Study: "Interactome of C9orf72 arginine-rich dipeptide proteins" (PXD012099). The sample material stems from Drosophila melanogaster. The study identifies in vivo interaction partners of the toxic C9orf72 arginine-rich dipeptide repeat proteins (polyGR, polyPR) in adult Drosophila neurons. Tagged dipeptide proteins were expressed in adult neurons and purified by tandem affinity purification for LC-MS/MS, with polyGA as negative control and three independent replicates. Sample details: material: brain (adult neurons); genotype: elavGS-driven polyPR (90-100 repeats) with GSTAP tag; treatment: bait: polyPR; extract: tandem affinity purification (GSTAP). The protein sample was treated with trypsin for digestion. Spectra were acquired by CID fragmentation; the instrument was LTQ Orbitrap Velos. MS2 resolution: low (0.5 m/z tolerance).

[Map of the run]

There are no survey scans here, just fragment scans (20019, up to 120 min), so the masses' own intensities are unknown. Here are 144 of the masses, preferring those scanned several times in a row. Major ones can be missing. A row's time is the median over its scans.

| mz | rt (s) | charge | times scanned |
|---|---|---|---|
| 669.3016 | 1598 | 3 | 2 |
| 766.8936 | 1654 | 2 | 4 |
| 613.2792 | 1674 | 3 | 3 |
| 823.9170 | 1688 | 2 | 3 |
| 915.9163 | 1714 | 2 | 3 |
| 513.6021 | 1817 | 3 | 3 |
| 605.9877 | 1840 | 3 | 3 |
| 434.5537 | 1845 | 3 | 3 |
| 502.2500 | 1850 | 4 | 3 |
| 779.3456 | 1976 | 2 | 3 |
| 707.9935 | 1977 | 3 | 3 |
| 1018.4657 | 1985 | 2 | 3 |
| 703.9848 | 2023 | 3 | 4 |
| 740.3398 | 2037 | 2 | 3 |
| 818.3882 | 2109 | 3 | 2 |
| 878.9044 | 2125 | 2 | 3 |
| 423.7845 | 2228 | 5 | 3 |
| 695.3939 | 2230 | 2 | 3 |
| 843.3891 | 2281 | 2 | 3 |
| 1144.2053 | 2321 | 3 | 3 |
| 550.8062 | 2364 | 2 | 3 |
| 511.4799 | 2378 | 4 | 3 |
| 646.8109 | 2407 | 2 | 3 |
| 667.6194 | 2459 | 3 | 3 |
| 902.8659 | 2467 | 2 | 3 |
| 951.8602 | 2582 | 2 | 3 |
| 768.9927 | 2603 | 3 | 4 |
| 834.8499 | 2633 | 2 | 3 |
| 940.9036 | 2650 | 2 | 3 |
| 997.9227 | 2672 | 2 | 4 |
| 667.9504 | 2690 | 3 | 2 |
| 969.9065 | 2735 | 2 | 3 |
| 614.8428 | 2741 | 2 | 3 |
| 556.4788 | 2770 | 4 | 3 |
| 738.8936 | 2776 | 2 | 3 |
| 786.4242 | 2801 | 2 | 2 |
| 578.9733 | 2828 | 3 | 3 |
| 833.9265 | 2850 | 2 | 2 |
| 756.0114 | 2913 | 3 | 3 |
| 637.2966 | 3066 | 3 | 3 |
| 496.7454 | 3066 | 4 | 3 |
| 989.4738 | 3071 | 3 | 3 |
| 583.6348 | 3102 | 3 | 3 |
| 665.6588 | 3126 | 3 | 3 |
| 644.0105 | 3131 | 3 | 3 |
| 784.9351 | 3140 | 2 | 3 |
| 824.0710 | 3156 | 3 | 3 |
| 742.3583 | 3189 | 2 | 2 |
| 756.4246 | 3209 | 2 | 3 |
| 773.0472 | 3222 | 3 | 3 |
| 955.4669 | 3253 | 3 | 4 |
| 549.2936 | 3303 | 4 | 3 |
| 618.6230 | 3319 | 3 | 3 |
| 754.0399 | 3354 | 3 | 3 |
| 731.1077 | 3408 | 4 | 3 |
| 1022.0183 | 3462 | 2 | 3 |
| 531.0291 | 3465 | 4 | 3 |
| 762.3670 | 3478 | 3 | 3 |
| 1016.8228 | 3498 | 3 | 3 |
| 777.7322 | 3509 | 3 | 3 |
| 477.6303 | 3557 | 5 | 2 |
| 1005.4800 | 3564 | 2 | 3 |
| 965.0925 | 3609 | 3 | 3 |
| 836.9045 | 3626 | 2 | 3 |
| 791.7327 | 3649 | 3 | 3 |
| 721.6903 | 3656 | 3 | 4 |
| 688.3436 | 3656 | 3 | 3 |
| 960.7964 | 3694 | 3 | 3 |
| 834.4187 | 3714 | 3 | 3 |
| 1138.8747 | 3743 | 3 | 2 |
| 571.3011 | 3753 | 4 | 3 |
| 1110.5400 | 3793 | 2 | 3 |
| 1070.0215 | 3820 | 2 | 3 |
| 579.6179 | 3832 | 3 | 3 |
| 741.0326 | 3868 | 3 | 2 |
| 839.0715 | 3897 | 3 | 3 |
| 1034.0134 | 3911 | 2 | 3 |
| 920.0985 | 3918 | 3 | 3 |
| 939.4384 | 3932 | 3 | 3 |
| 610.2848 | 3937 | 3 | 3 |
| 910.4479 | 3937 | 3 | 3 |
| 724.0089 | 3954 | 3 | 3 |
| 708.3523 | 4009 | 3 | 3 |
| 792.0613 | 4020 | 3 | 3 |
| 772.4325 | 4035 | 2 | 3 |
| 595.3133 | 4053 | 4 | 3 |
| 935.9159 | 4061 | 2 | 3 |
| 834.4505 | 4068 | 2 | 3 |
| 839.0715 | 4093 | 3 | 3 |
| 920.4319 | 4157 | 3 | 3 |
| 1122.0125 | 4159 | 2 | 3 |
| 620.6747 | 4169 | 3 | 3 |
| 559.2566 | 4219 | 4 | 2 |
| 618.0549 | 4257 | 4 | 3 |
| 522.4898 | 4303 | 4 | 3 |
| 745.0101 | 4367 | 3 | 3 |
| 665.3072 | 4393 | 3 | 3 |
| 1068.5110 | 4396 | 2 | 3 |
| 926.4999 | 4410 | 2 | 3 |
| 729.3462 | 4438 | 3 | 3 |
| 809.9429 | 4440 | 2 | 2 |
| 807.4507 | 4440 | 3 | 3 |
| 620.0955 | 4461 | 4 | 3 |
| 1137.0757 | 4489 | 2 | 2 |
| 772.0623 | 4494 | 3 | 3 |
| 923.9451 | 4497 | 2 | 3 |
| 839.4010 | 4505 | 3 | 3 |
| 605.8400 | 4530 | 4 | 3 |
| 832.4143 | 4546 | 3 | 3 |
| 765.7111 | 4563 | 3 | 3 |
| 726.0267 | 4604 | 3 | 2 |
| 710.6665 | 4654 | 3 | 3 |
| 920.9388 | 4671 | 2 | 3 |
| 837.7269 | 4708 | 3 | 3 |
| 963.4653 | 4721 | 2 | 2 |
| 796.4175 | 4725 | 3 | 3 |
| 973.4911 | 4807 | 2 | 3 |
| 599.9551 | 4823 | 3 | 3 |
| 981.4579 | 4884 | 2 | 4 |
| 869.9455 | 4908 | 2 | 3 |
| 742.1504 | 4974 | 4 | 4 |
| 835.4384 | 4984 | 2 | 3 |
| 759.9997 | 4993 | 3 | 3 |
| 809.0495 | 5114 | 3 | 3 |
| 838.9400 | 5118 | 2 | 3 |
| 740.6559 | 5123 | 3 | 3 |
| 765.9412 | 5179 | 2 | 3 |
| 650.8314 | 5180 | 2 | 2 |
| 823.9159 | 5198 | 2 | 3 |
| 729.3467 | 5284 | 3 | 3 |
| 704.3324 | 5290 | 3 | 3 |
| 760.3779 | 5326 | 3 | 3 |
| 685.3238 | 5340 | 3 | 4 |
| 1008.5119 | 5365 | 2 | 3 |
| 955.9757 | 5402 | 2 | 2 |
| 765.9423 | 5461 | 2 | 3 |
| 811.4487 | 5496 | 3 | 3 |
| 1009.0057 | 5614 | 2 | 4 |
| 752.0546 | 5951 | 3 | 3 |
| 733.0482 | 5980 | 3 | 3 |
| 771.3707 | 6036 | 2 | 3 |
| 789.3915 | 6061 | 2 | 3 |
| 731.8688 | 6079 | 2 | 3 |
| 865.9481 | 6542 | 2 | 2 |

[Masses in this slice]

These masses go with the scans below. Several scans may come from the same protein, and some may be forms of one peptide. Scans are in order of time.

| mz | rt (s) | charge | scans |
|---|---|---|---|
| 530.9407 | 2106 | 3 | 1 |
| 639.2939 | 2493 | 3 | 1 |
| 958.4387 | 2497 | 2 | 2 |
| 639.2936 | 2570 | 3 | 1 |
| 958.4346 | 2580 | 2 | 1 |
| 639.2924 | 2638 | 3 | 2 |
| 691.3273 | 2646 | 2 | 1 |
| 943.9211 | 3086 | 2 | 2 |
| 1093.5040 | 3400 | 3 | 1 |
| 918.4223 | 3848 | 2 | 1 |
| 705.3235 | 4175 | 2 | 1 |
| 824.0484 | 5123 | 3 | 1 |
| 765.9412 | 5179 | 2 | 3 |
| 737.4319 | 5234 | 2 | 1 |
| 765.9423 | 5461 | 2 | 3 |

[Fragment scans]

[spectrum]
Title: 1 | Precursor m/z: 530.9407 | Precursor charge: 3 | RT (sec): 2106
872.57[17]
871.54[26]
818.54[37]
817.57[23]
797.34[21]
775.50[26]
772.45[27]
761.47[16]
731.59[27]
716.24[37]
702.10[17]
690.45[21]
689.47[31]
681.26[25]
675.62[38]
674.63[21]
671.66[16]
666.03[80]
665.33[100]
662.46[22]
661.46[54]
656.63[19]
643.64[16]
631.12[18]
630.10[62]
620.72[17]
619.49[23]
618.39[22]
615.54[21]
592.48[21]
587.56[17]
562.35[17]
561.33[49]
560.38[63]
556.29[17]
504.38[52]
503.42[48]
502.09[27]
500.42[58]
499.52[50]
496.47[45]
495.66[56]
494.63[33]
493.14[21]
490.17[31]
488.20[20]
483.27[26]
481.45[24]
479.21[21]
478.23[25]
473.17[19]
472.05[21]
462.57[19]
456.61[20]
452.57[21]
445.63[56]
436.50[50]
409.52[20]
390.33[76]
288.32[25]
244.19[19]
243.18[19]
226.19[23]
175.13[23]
Proposed sequence: C(cam)TAC(cam)VKPITGIGGTR - near certain
Ions assigned:
mz,ion
175.13,y1
390.33,y4
503.42,y5
560.38,y6
661.46,y7
871.54,y9
436.50,y9++
500.42,y10++
665.33,y13++
716.24,y14++
493.14,b4
817.57,b7
409.52,b7++
244.19,b2-H2O
592.48,b5 or b11-H2O++
630.10,y12++ or b12++
662.46,y7 13C
872.57,y9 13C

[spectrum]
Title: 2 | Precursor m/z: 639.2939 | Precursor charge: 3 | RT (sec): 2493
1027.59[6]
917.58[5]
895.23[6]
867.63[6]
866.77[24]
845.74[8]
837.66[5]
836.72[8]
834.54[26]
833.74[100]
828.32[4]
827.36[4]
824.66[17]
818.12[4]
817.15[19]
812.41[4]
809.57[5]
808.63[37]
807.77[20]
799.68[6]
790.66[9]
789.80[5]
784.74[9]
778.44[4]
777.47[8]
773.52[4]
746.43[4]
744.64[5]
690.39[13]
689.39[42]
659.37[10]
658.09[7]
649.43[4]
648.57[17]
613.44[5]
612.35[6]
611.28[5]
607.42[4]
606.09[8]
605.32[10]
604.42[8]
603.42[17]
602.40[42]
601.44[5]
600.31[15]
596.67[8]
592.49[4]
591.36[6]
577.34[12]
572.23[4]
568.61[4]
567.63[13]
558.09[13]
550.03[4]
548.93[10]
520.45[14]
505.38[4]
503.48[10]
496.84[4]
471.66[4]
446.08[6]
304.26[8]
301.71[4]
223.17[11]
Proposed sequence: SYSGREFD(cam)DLSPTEQK - long shot / SYSGREFDD(cam)LSPTEQK - long shot
Ions assigned (first sequence):
mz,ion
505.38,y4
602.40,y5
689.39,y6
917.58,y8
789.80,y13++
833.74,y14++
827.36,b7
558.09,b9++
548.93,b9-H2O++
605.32,b10-H2O++
223.17,a2
603.42,y5 13C
690.39,y6 13C

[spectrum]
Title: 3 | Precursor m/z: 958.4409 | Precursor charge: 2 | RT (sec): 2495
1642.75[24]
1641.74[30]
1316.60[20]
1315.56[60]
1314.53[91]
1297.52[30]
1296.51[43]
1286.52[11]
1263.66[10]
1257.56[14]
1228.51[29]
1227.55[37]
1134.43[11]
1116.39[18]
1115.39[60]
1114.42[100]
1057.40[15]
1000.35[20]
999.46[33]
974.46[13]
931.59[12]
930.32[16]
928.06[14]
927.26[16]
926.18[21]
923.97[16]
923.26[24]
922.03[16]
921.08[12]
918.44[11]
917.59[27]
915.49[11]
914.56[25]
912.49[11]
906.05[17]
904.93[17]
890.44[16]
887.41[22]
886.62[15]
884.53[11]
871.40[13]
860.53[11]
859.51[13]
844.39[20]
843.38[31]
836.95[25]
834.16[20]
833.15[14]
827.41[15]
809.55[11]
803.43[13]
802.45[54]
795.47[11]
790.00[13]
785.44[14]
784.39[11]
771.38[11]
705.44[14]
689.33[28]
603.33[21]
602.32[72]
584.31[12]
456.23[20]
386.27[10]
Proposed sequence: SYSGREFD(cam)DLSPTEQK - toss-up / SYSGRE(cam)FDDLSPTEQK - long shot / (cam)-SYSGREFDDLSPTEQK - long shot
Ions assigned (first sequence):
mz,ion
602.32,y5
689.33,y6
802.45,y7
917.59,y8
790.00,y13++
827.41,b7
999.46,b8
1114.42,b9
1227.55,b10
1314.53,b11
1641.74,b14
386.27,y3-H2O
584.31,y5-H2O
784.39,y7-H2O
785.44,y7-NH3
1296.51,b11-H2O
603.33,y5 13C
803.43,y7 13C
918.44,y8 13C
1000.35,b8 13C
1115.39,b9 13C
1228.51,b10 13C
1297.52,b11-H2O 13C
1315.56,b11 13C
1642.75,b14 13C

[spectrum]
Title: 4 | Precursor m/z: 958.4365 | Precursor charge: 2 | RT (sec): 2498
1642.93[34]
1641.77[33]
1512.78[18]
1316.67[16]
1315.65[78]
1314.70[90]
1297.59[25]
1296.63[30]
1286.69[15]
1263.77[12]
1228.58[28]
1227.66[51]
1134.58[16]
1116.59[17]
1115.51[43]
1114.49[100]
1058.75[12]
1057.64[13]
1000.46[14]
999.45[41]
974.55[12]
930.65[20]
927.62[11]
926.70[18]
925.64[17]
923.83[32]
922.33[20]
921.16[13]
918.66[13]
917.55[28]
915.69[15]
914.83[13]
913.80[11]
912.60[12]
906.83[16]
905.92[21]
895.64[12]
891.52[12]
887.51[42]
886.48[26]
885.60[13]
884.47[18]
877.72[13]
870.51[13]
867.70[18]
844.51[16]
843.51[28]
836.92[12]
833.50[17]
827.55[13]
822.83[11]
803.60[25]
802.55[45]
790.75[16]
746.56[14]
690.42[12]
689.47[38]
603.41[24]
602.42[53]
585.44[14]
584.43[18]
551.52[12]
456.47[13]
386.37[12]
Proposed sequence: SYSGRE(cam)FDDLSPTEQK - toss-up / SYSGREFD(cam)DLSPTEQK - long shot
Ions assigned (first sequence):
mz,ion
602.42,y5
689.47,y6
802.55,y7
917.55,y8
833.50,y14++
884.47,b7
999.45,b8
1114.49,b9
1227.66,b10
1314.70,b11
1512.78,b13
1641.77,b14
386.37,y3-H2O
584.43,y5-H2O
1296.63,b11-H2O
1286.69,a11
603.41,y5 13C
690.42,y6 13C
803.60,y7 13C
918.66,y8 13C
1000.46,b8 13C
1115.51,b9 13C
1228.58,b10 13C
1315.65,b11 13C
1642.93,b14 13C

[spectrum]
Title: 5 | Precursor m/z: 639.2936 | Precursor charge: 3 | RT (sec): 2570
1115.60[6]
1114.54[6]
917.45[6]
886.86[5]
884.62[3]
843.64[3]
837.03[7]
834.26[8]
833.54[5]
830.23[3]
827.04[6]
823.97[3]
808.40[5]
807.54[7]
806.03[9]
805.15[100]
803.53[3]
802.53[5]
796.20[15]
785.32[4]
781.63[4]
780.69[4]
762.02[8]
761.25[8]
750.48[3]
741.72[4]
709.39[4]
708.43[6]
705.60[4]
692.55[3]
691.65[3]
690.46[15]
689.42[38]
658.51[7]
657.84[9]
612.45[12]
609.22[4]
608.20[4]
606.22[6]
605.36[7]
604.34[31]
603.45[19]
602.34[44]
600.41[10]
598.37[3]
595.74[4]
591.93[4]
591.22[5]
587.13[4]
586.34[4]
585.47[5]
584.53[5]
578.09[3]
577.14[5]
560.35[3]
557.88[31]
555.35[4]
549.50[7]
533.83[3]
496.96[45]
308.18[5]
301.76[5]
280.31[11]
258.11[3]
Proposed sequence: (cam)-SYSGREFDDLSPTEQK - very likely
Ions assigned:
mz,ion
602.34,y5
689.42,y6
802.53,y7
917.45,y8
805.15,y14++
308.18,b2
608.20,b5
1114.54,b9
557.88,b9++
657.84,b11++
280.31,a2
796.20,y14-H2O++ or y14-NH3++
603.45,y5 13C
690.46,y6 13C
803.53,y7 13C

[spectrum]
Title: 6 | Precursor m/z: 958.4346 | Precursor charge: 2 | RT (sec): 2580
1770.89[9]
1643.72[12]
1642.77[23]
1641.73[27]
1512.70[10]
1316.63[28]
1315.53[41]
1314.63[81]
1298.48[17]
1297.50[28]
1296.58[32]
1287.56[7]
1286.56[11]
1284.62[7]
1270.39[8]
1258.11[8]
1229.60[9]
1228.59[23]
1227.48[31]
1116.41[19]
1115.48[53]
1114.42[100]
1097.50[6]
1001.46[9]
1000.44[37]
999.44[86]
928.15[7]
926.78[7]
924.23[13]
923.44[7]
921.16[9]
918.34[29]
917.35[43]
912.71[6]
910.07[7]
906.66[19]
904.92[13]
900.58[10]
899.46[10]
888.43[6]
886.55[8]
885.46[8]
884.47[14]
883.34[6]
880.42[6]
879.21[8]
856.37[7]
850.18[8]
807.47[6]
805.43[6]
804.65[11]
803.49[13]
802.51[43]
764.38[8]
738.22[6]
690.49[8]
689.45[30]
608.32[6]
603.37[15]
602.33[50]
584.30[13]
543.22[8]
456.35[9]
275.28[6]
Same neutral mass as scan 5, in a different charge state and at about the same time. Recurring here: scan 5's b5, b9, y5, y6, y7 and y8.
Proposed sequence: (cam)-SYSGREFDDLSPTEQK - very likely
Ions assigned:
mz,ion
275.28,y2
602.33,y5
689.45,y6
802.51,y7
917.35,y8
608.32,b5
884.47,b7
999.44,b8
1114.42,b9
1227.48,b10
1314.63,b11
1512.70,b13
1641.73,b14
584.30,y5-H2O
899.46,y8-H2O
900.58,y8-NH3
1097.50,b9-NH3
1296.58,b11-H2O
856.37,a7
1286.56,a11
603.37,y5 13C
690.49,y6 13C
803.49,y7 13C
885.46,b7 13C
918.34,y8 13C
1000.44,b8 13C
1115.48,b9 13C
1228.59,b10 13C
1297.50,b11-H2O 13C
1315.53,b11 13C
1642.77,b14 13C

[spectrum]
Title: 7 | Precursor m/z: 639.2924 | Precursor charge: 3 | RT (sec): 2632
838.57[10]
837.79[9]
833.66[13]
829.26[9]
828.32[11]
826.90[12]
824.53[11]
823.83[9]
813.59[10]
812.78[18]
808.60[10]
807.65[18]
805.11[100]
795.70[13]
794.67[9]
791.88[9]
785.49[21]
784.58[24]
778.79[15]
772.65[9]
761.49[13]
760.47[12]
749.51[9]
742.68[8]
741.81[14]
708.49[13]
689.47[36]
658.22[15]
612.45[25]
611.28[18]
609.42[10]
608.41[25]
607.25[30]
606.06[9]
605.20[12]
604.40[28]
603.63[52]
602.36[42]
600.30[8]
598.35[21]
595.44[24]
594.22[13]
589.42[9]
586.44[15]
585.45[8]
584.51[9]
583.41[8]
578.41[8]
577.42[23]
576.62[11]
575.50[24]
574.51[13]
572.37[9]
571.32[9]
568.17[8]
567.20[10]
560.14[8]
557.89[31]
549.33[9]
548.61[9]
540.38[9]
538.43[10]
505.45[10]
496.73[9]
Proposed sequence: (cam)-SYSGREFDDLSPTEQK - long shot
Ions assigned:
mz,ion
505.45,y4
602.36,y5
689.47,y6
805.11,y14++
557.89,b9++

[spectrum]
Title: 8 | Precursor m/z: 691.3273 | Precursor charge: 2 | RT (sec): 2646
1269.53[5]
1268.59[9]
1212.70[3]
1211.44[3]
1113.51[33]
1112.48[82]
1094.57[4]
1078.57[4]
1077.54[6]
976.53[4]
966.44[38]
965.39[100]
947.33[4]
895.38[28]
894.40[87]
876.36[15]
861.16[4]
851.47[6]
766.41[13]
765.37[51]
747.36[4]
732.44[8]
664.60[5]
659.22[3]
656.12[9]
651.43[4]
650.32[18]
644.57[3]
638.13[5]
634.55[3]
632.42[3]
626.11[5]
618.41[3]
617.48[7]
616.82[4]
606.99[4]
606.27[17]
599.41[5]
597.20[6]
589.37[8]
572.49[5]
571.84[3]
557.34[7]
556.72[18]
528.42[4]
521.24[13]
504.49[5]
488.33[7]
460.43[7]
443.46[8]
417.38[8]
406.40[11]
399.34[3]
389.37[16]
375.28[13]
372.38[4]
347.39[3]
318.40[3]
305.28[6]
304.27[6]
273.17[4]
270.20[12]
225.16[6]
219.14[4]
Proposed sequence: IGVFAEDEDTTGK - near certain
Ions assigned:
mz,ion
406.40,y4
521.24,y5
650.32,y6
765.37,y7
894.40,y8
965.39,y9
1112.48,y10
556.72,y10++
606.27,y11++
1268.59,y12
270.20,b3
417.38,b4
488.33,b5
617.48,b6
732.44,b7
976.53,b9
1077.54,b10
632.42,y6-H2O
747.36,y7-H2O
876.36,y8-H2O
1094.57,y10-H2O
399.34,b4-H2O
599.41,b6-H2O
389.37,a4
460.43,a5
589.37,a6
618.41,b6 13C
651.43,y6 13C
766.41,y7 13C
895.38,y8 13C
966.44,y9 13C
1078.57,b10 13C
1113.51,y10 13C
1269.53,y12 13C

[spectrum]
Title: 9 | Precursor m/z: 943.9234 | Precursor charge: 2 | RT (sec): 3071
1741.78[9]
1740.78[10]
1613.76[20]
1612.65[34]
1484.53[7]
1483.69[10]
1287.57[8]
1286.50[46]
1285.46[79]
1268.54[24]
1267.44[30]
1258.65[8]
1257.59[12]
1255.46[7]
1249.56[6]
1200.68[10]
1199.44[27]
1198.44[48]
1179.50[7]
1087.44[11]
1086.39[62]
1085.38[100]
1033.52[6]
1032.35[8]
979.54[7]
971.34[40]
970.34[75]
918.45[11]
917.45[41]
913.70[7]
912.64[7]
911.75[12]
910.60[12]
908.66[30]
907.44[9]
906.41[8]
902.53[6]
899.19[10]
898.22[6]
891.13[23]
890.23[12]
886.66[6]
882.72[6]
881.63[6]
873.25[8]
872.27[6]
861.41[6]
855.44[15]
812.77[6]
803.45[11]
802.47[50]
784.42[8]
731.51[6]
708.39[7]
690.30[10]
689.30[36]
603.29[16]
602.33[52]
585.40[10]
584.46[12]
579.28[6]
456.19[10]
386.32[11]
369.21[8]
Compared with scan 6, the neutral mass is about 29.02 Da lighter. Recurring here: scan 6's y5, y6, y7 and y8. Moved by the same mass: scan 6's b5 to 579.28, b7 to 855.44, b8 to 970.34, b9 to 1085.38, b10 to 1198.44.
Proposed sequence: (fo)-SYSGREFDDLSPTEQK - very likely
Ions assigned:
mz,ion
602.33,y5
689.30,y6
802.47,y7
917.45,y8
1032.35,y9
1179.50,y10
886.66,y15++
579.28,b5
708.39,b6
855.44,b7
970.34,b8
1085.38,b9
1198.44,b10
1285.46,b11
1483.69,b13
1612.65,b14
1740.78,b15
784.42,y7-H2O
1267.44,b11-H2O
603.29,y5 13C
803.45,y7 13C
918.45,y8 13C
971.34,b8 13C
1033.52,y9 13C
1086.39,b9 13C
1199.44,b10 13C
1268.54,b11-H2O 13C
1286.50,b11 13C
1484.53,b13 13C
1613.76,b14 13C
1741.78,b15 13C

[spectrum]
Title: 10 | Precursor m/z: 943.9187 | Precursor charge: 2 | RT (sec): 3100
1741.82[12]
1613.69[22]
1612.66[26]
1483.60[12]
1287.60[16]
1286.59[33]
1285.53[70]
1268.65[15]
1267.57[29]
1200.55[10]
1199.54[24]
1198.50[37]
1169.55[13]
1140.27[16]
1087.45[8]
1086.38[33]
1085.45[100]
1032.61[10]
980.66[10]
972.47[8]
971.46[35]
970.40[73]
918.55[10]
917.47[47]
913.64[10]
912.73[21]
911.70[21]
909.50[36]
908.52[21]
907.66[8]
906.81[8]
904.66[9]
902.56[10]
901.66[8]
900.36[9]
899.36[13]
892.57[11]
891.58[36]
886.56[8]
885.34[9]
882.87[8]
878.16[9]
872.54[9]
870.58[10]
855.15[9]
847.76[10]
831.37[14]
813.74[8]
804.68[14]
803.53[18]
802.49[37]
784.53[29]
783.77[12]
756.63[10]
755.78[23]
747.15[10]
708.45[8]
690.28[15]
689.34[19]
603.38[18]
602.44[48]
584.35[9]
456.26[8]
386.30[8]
Same precursor as scan 9 and at about the same time. Shared peaks include that scan's b11, b13, b14, y5, y6, y7, y8 and y9.
Proposed sequence: (fo)-SYSGREFDDLSPTEQK - very likely
Ions assigned:
mz,ion
602.44,y5
689.34,y6
802.49,y7
917.47,y8
1032.61,y9
708.45,b6
970.40,b8
1085.45,b9
1198.50,b10
1285.53,b11
1483.60,b13
1612.66,b14
386.30,y3-H2O
584.35,y5-H2O
1267.57,b11-H2O
603.38,y5 13C
803.53,y7 13C
918.55,y8 13C
971.46,b8 13C
1086.38,b9 13C
1199.54,b10 13C
1268.65,b11-H2O 13C
1286.59,b11 13C
1613.69,b14 13C

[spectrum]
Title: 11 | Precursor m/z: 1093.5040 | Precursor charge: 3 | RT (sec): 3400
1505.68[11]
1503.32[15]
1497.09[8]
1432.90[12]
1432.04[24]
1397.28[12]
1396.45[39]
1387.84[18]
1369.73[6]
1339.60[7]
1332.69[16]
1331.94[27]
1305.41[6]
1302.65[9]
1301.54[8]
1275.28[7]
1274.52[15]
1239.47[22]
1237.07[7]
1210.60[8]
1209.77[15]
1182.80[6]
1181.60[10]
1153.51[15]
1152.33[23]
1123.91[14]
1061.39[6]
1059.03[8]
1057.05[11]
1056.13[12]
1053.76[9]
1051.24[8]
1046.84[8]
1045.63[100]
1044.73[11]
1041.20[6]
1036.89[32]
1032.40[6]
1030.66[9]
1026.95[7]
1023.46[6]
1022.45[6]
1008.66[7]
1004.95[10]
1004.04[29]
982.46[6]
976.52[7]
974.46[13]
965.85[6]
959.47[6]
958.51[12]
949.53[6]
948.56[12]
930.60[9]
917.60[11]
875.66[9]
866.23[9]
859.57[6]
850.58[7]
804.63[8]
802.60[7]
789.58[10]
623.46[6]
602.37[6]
Against scan 5, the neutral mass is about 1362.63 Da heavier. Shared peaks include scan 5's y5, y7 and y8. Shifted by that mass, divided by the ion's charge: scan 5's b9++ to 1239.47 (b22++ here).
Proposed sequence: IGVFAEDEDTTGKSYSGRE(cam)FDDLSPTEQK - toss-up
Ions assigned:
mz,ion
602.37,y5
802.60,y7
917.60,y8
1032.40,y9
1022.45,y17++
1051.24,y18++
1152.33,y20++
1209.77,y21++
1274.52,y22++
1331.94,y23++
1396.45,y24++
1432.04,y25++
1004.04,y26+++
1036.89,y27+++
1056.13,y28+++
976.52,b9
1123.91,b20++
1181.60,b21++
1239.47,b22++
1387.84,b25++
948.56,b18-H2O++ or a9
958.51,y16++ or b9-H2O

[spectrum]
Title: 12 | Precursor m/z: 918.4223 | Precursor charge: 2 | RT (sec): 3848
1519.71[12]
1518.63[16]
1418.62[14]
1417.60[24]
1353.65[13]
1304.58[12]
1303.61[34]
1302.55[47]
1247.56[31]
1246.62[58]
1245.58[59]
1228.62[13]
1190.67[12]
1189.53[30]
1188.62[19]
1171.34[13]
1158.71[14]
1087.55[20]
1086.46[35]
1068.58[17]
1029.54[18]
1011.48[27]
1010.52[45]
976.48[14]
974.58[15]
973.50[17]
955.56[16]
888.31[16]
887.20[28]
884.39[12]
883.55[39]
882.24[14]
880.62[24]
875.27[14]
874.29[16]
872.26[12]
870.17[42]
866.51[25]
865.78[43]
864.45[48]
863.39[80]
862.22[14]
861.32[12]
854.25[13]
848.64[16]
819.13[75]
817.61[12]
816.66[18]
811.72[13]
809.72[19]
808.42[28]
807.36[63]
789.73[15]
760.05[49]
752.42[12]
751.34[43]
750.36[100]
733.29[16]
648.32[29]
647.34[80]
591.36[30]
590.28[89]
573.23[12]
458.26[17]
Proposed sequence: GFITD(cam)GPDILC(cam)PDC(cam)AK - toss-up / GFITDGPD(cam)ILC(cam)PDC(cam)AK - long shot
Ions assigned (first sequence):
mz,ion
590.28,y5
750.36,y6
863.39,y7
976.48,y8
1188.62,y10
1245.58,y11
1417.60,y12
1518.63,y13
760.05,y13++
816.66,y14++
648.32,b6
973.50,b9
1086.46,b10
733.29,y6-NH3
955.56,b9-H2O
1068.58,b10-H2O
1228.62,b11-H2O
573.23,y5-NH3 or b5-H2O
751.34,y6 13C
864.45,y7 13C
1087.55,b10 13C
1418.62,y12 13C
1519.71,y13 13C

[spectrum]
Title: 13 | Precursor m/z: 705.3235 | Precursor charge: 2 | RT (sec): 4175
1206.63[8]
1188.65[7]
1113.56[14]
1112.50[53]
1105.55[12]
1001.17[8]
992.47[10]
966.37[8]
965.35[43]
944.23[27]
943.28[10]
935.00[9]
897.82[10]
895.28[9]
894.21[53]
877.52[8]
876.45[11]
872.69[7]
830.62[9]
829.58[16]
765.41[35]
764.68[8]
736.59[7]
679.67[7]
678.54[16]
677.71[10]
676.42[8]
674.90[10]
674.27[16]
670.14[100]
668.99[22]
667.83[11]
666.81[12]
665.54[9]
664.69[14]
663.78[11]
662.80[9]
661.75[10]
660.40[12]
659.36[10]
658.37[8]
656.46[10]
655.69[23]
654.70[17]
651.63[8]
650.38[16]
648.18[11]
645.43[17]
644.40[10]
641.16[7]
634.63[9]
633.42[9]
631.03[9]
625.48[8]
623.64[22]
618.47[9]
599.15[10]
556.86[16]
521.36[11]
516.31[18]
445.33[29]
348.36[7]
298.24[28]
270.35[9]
Relative to scan 8, this peptide measures about 27.99 Da heavier. Recurring here: that scan's y5, y6, y7, y8, y9, y10 and y10++. Shifted by that mass: that scan's b3 to 298.24, b4 to 445.33, b5 to 516.31, b6 to 645.43, b10 to 1105.55.
Proposed sequence: (fo)-IGVFAEDEDTTGK - very likely
Ions assigned:
mz,ion
521.36,y5
650.38,y6
765.41,y7
894.21,y8
965.35,y9
1112.50,y10
556.86,y10++
298.24,b3
445.33,b4
516.31,b5
645.43,b6
1105.55,b10
1206.63,b11
876.45,y8-H2O
1188.65,b11-H2O
877.52,y8-H2O 13C
895.28,y8 13C
966.37,y9 13C
1113.56,y10 13C

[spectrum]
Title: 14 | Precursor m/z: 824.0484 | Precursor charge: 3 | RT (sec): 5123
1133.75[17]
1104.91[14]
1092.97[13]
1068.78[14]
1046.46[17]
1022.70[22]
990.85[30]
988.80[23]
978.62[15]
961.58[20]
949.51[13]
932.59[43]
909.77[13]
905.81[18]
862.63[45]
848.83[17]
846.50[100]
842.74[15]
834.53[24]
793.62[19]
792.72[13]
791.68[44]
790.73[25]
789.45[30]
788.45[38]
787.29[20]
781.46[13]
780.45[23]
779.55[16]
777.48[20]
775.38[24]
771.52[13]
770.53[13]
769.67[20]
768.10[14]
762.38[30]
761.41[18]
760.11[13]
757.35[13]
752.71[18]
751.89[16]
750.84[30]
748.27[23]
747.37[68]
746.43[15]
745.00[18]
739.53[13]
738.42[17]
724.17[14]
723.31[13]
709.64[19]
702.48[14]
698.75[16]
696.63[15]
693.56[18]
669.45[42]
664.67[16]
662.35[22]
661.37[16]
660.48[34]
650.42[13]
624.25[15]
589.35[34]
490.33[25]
Proposed sequence: (cam)-SAAEM(ox)VLADDNFSSIVSAVEEGR - long shot / SAAE(cam)M(ox)VLADDNFSSIVSAVEEGR - long shot
Ions assigned (first sequence):
mz,ion
490.33,y4
589.35,y5
660.48,y6
747.37,y7
662.35,b6
775.38,b7
961.58,b9
669.45,b12++
862.63,b16++
932.59,b18-H2O++
846.50,y8 or b8
661.37,y6 13C
748.27,y7 13C

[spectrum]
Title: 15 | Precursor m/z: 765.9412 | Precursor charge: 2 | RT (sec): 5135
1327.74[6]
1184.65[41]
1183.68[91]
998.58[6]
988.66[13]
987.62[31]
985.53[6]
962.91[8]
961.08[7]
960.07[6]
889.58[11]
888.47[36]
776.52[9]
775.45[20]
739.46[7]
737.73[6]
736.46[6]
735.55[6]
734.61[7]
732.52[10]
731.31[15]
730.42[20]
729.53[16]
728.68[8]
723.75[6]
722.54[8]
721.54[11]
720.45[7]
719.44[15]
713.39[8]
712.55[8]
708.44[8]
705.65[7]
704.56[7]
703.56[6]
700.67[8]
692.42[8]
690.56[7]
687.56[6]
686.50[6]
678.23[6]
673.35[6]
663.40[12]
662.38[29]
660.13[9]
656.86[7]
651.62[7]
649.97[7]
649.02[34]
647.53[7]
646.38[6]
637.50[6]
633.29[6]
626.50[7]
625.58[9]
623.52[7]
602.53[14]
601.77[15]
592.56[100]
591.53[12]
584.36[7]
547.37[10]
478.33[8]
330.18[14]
Proposed sequence: FSIPVVLLDE(cam)TLK - toss-up / FSIPVVLLD(cam)ETLK - long shot / FSIPVVLLDETLK(cam) - long shot
Ions assigned (first sequence):
mz,ion
547.37,y4
662.38,y5
775.45,y6
888.47,y7
987.62,y8
1183.68,y10
592.56,y10++
649.02,y11++
692.42,y12++
330.18,b3-H2O
739.46,b7-NH3
663.40,y5 13C
776.52,y6 13C
889.58,y7 13C
988.66,y8 13C
1184.65,y10 13C

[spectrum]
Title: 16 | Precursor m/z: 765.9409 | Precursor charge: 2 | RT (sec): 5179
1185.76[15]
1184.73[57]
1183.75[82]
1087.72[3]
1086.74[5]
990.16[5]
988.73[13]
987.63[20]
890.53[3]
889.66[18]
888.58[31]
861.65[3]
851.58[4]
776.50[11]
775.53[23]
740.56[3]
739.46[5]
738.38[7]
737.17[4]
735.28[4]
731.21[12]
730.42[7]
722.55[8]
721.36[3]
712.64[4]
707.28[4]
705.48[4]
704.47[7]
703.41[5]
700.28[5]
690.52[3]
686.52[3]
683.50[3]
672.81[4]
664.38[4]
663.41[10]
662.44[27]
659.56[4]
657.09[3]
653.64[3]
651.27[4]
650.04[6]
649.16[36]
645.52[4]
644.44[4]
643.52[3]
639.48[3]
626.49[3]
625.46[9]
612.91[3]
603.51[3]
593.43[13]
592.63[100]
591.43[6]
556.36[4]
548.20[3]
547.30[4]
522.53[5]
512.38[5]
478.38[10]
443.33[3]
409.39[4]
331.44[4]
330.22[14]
Proposed sequence: FSIPVVLLDE(cam)TLK - likely / FSIPVVLLD(cam)ETLK - long shot
Ions assigned (first sequence):
mz,ion
547.30,y4
662.44,y5
775.53,y6
888.58,y7
987.63,y8
1086.74,y9
1183.75,y10
592.63,y10++
649.16,y11++
643.52,b6
644.44,y5-H2O
330.22,b3-H2O
625.46,b6-H2O
851.58,b8-H2O
626.49,b6-H2O 13C
663.41,y5 13C
776.50,y6 13C
889.66,y7 13C
988.73,y8 13C
1087.72,y9 13C
1184.73,y10 13C

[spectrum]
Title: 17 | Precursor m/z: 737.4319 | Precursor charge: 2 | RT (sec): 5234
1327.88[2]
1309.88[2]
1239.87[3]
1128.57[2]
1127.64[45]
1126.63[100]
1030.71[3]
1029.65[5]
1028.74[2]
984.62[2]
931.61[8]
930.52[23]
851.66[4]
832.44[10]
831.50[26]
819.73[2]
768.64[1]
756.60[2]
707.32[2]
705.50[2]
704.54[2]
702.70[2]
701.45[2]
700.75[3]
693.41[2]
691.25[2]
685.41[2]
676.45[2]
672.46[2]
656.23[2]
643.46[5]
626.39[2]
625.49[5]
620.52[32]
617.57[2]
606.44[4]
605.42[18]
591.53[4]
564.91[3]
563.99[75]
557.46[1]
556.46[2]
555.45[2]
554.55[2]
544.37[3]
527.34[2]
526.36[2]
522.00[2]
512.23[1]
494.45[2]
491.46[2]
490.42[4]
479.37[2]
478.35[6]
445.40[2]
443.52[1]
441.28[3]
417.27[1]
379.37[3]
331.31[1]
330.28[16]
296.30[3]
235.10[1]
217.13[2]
Proposed sequence: FSIPVVLLDETLK - near certain
Ions assigned:
mz,ion
490.42,y4
605.42,y5
831.50,y7
930.52,y8
1029.65,y9
1126.63,y10
563.99,y10++
1239.87,y11
620.52,y11++
544.37,b5
643.46,b6
984.62,b9
1327.88,b12
330.28,b3-H2O
526.36,b5-H2O
625.49,b6-H2O
851.66,b8-H2O
491.46,y4 13C
606.44,y5 13C
626.39,b6-H2O 13C
832.44,y7 13C
931.61,y8 13C
1030.71,y9 13C
1127.64,y10 13C

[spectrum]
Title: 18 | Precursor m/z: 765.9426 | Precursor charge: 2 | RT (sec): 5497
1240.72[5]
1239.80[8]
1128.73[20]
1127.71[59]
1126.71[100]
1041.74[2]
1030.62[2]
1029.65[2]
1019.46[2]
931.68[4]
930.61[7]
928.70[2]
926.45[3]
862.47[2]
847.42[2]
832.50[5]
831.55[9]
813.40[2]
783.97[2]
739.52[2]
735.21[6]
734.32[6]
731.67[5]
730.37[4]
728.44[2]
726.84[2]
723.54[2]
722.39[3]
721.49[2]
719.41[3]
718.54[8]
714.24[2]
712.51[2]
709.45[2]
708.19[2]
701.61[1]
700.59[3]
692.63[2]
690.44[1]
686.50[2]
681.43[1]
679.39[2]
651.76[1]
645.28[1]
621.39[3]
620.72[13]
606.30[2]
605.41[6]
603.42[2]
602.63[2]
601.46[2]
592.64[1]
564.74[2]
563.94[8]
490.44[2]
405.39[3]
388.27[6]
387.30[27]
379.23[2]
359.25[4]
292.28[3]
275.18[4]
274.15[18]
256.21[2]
Relative to scan 17, this peptide measures about 57.02 Da heavier. Shared peaks include scan 17's y5, y7, y8, y9, y10, y10++, y11 and y11++. Shifted by that mass: that scan's b9 to 1041.74.
Proposed sequence: (cam)-FSIPVVLLDETLK - likely
Ions assigned:
mz,ion
605.41,y5
718.54,y6
831.55,y7
930.61,y8
1029.65,y9
1126.71,y10
563.94,y10++
1239.80,y11
620.72,y11++
292.28,b2
405.39,b3
1041.74,b9
274.15,b2-H2O
387.30,b3-H2O
606.30,y5 13C
719.41,y6 13C
832.50,y7 13C
931.68,y8 13C
1030.62,y9 13C
1127.71,y10 13C
1240.72,y11 13C

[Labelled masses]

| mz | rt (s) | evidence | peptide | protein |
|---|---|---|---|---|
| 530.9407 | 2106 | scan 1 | C(cam)TAC(cam)VKPITGIGGTR | Lmpt |
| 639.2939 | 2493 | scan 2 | SYSGREFD(cam)DLSPTEQK (only a guess) | SERCA, if the peptide is right |
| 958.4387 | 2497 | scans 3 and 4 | SYSGREFD(cam)DLSPTEQK (only a guess) | SERCA, if the peptide is right |
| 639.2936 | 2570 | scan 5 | (cam)-SYSGREFDDLSPTEQK | SERCA |
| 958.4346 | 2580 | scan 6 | (cam)-SYSGREFDDLSPTEQK | SERCA |
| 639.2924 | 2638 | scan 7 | (cam)-SYSGREFDDLSPTEQK (only a guess) | SERCA, if the peptide is right |
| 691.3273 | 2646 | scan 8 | IGVFAEDEDTTGK | SERCA |
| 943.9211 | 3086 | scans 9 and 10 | (fo)-SYSGREFDDLSPTEQK | SERCA |
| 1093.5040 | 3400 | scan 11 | IGVFAEDEDTTGKSYSGRE(cam)FDDLSPTEQK (uncertain) | SERCA, if the peptide is right |
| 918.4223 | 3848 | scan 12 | GFITD(cam)GPDILC(cam)PDC(cam)AK (uncertain) | Lmpt, if the peptide is right |
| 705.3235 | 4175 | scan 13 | (fo)-IGVFAEDEDTTGK | SERCA |
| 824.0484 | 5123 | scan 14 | (cam)-SAAEM(ox)VLADDNFSSIVSAVEEGR (only a guess) | SERCA, if the peptide is right |
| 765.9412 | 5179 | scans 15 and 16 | FSIPVVLLDE(cam)TLK (uncertain) | SERCA, if the peptide is right |
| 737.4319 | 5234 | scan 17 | FSIPVVLLDETLK | SERCA |
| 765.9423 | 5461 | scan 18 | (cam)-FSIPVVLLDETLK (uncertain) | SERCA, if the peptide is right |

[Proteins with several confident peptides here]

- Scans 5, 6, 8, 9, 10, 13 and 17: 3 peptides of Calcium-transporting ATPase sarcoplasmic/endoplasmic reticulum type (SERCA, P22700). These scans cover residues 639-667 and 973-985 of its 1020 residues. Scans 2, 3, 4, 7, 11, 14, 15, 16 and 18 may belong here too.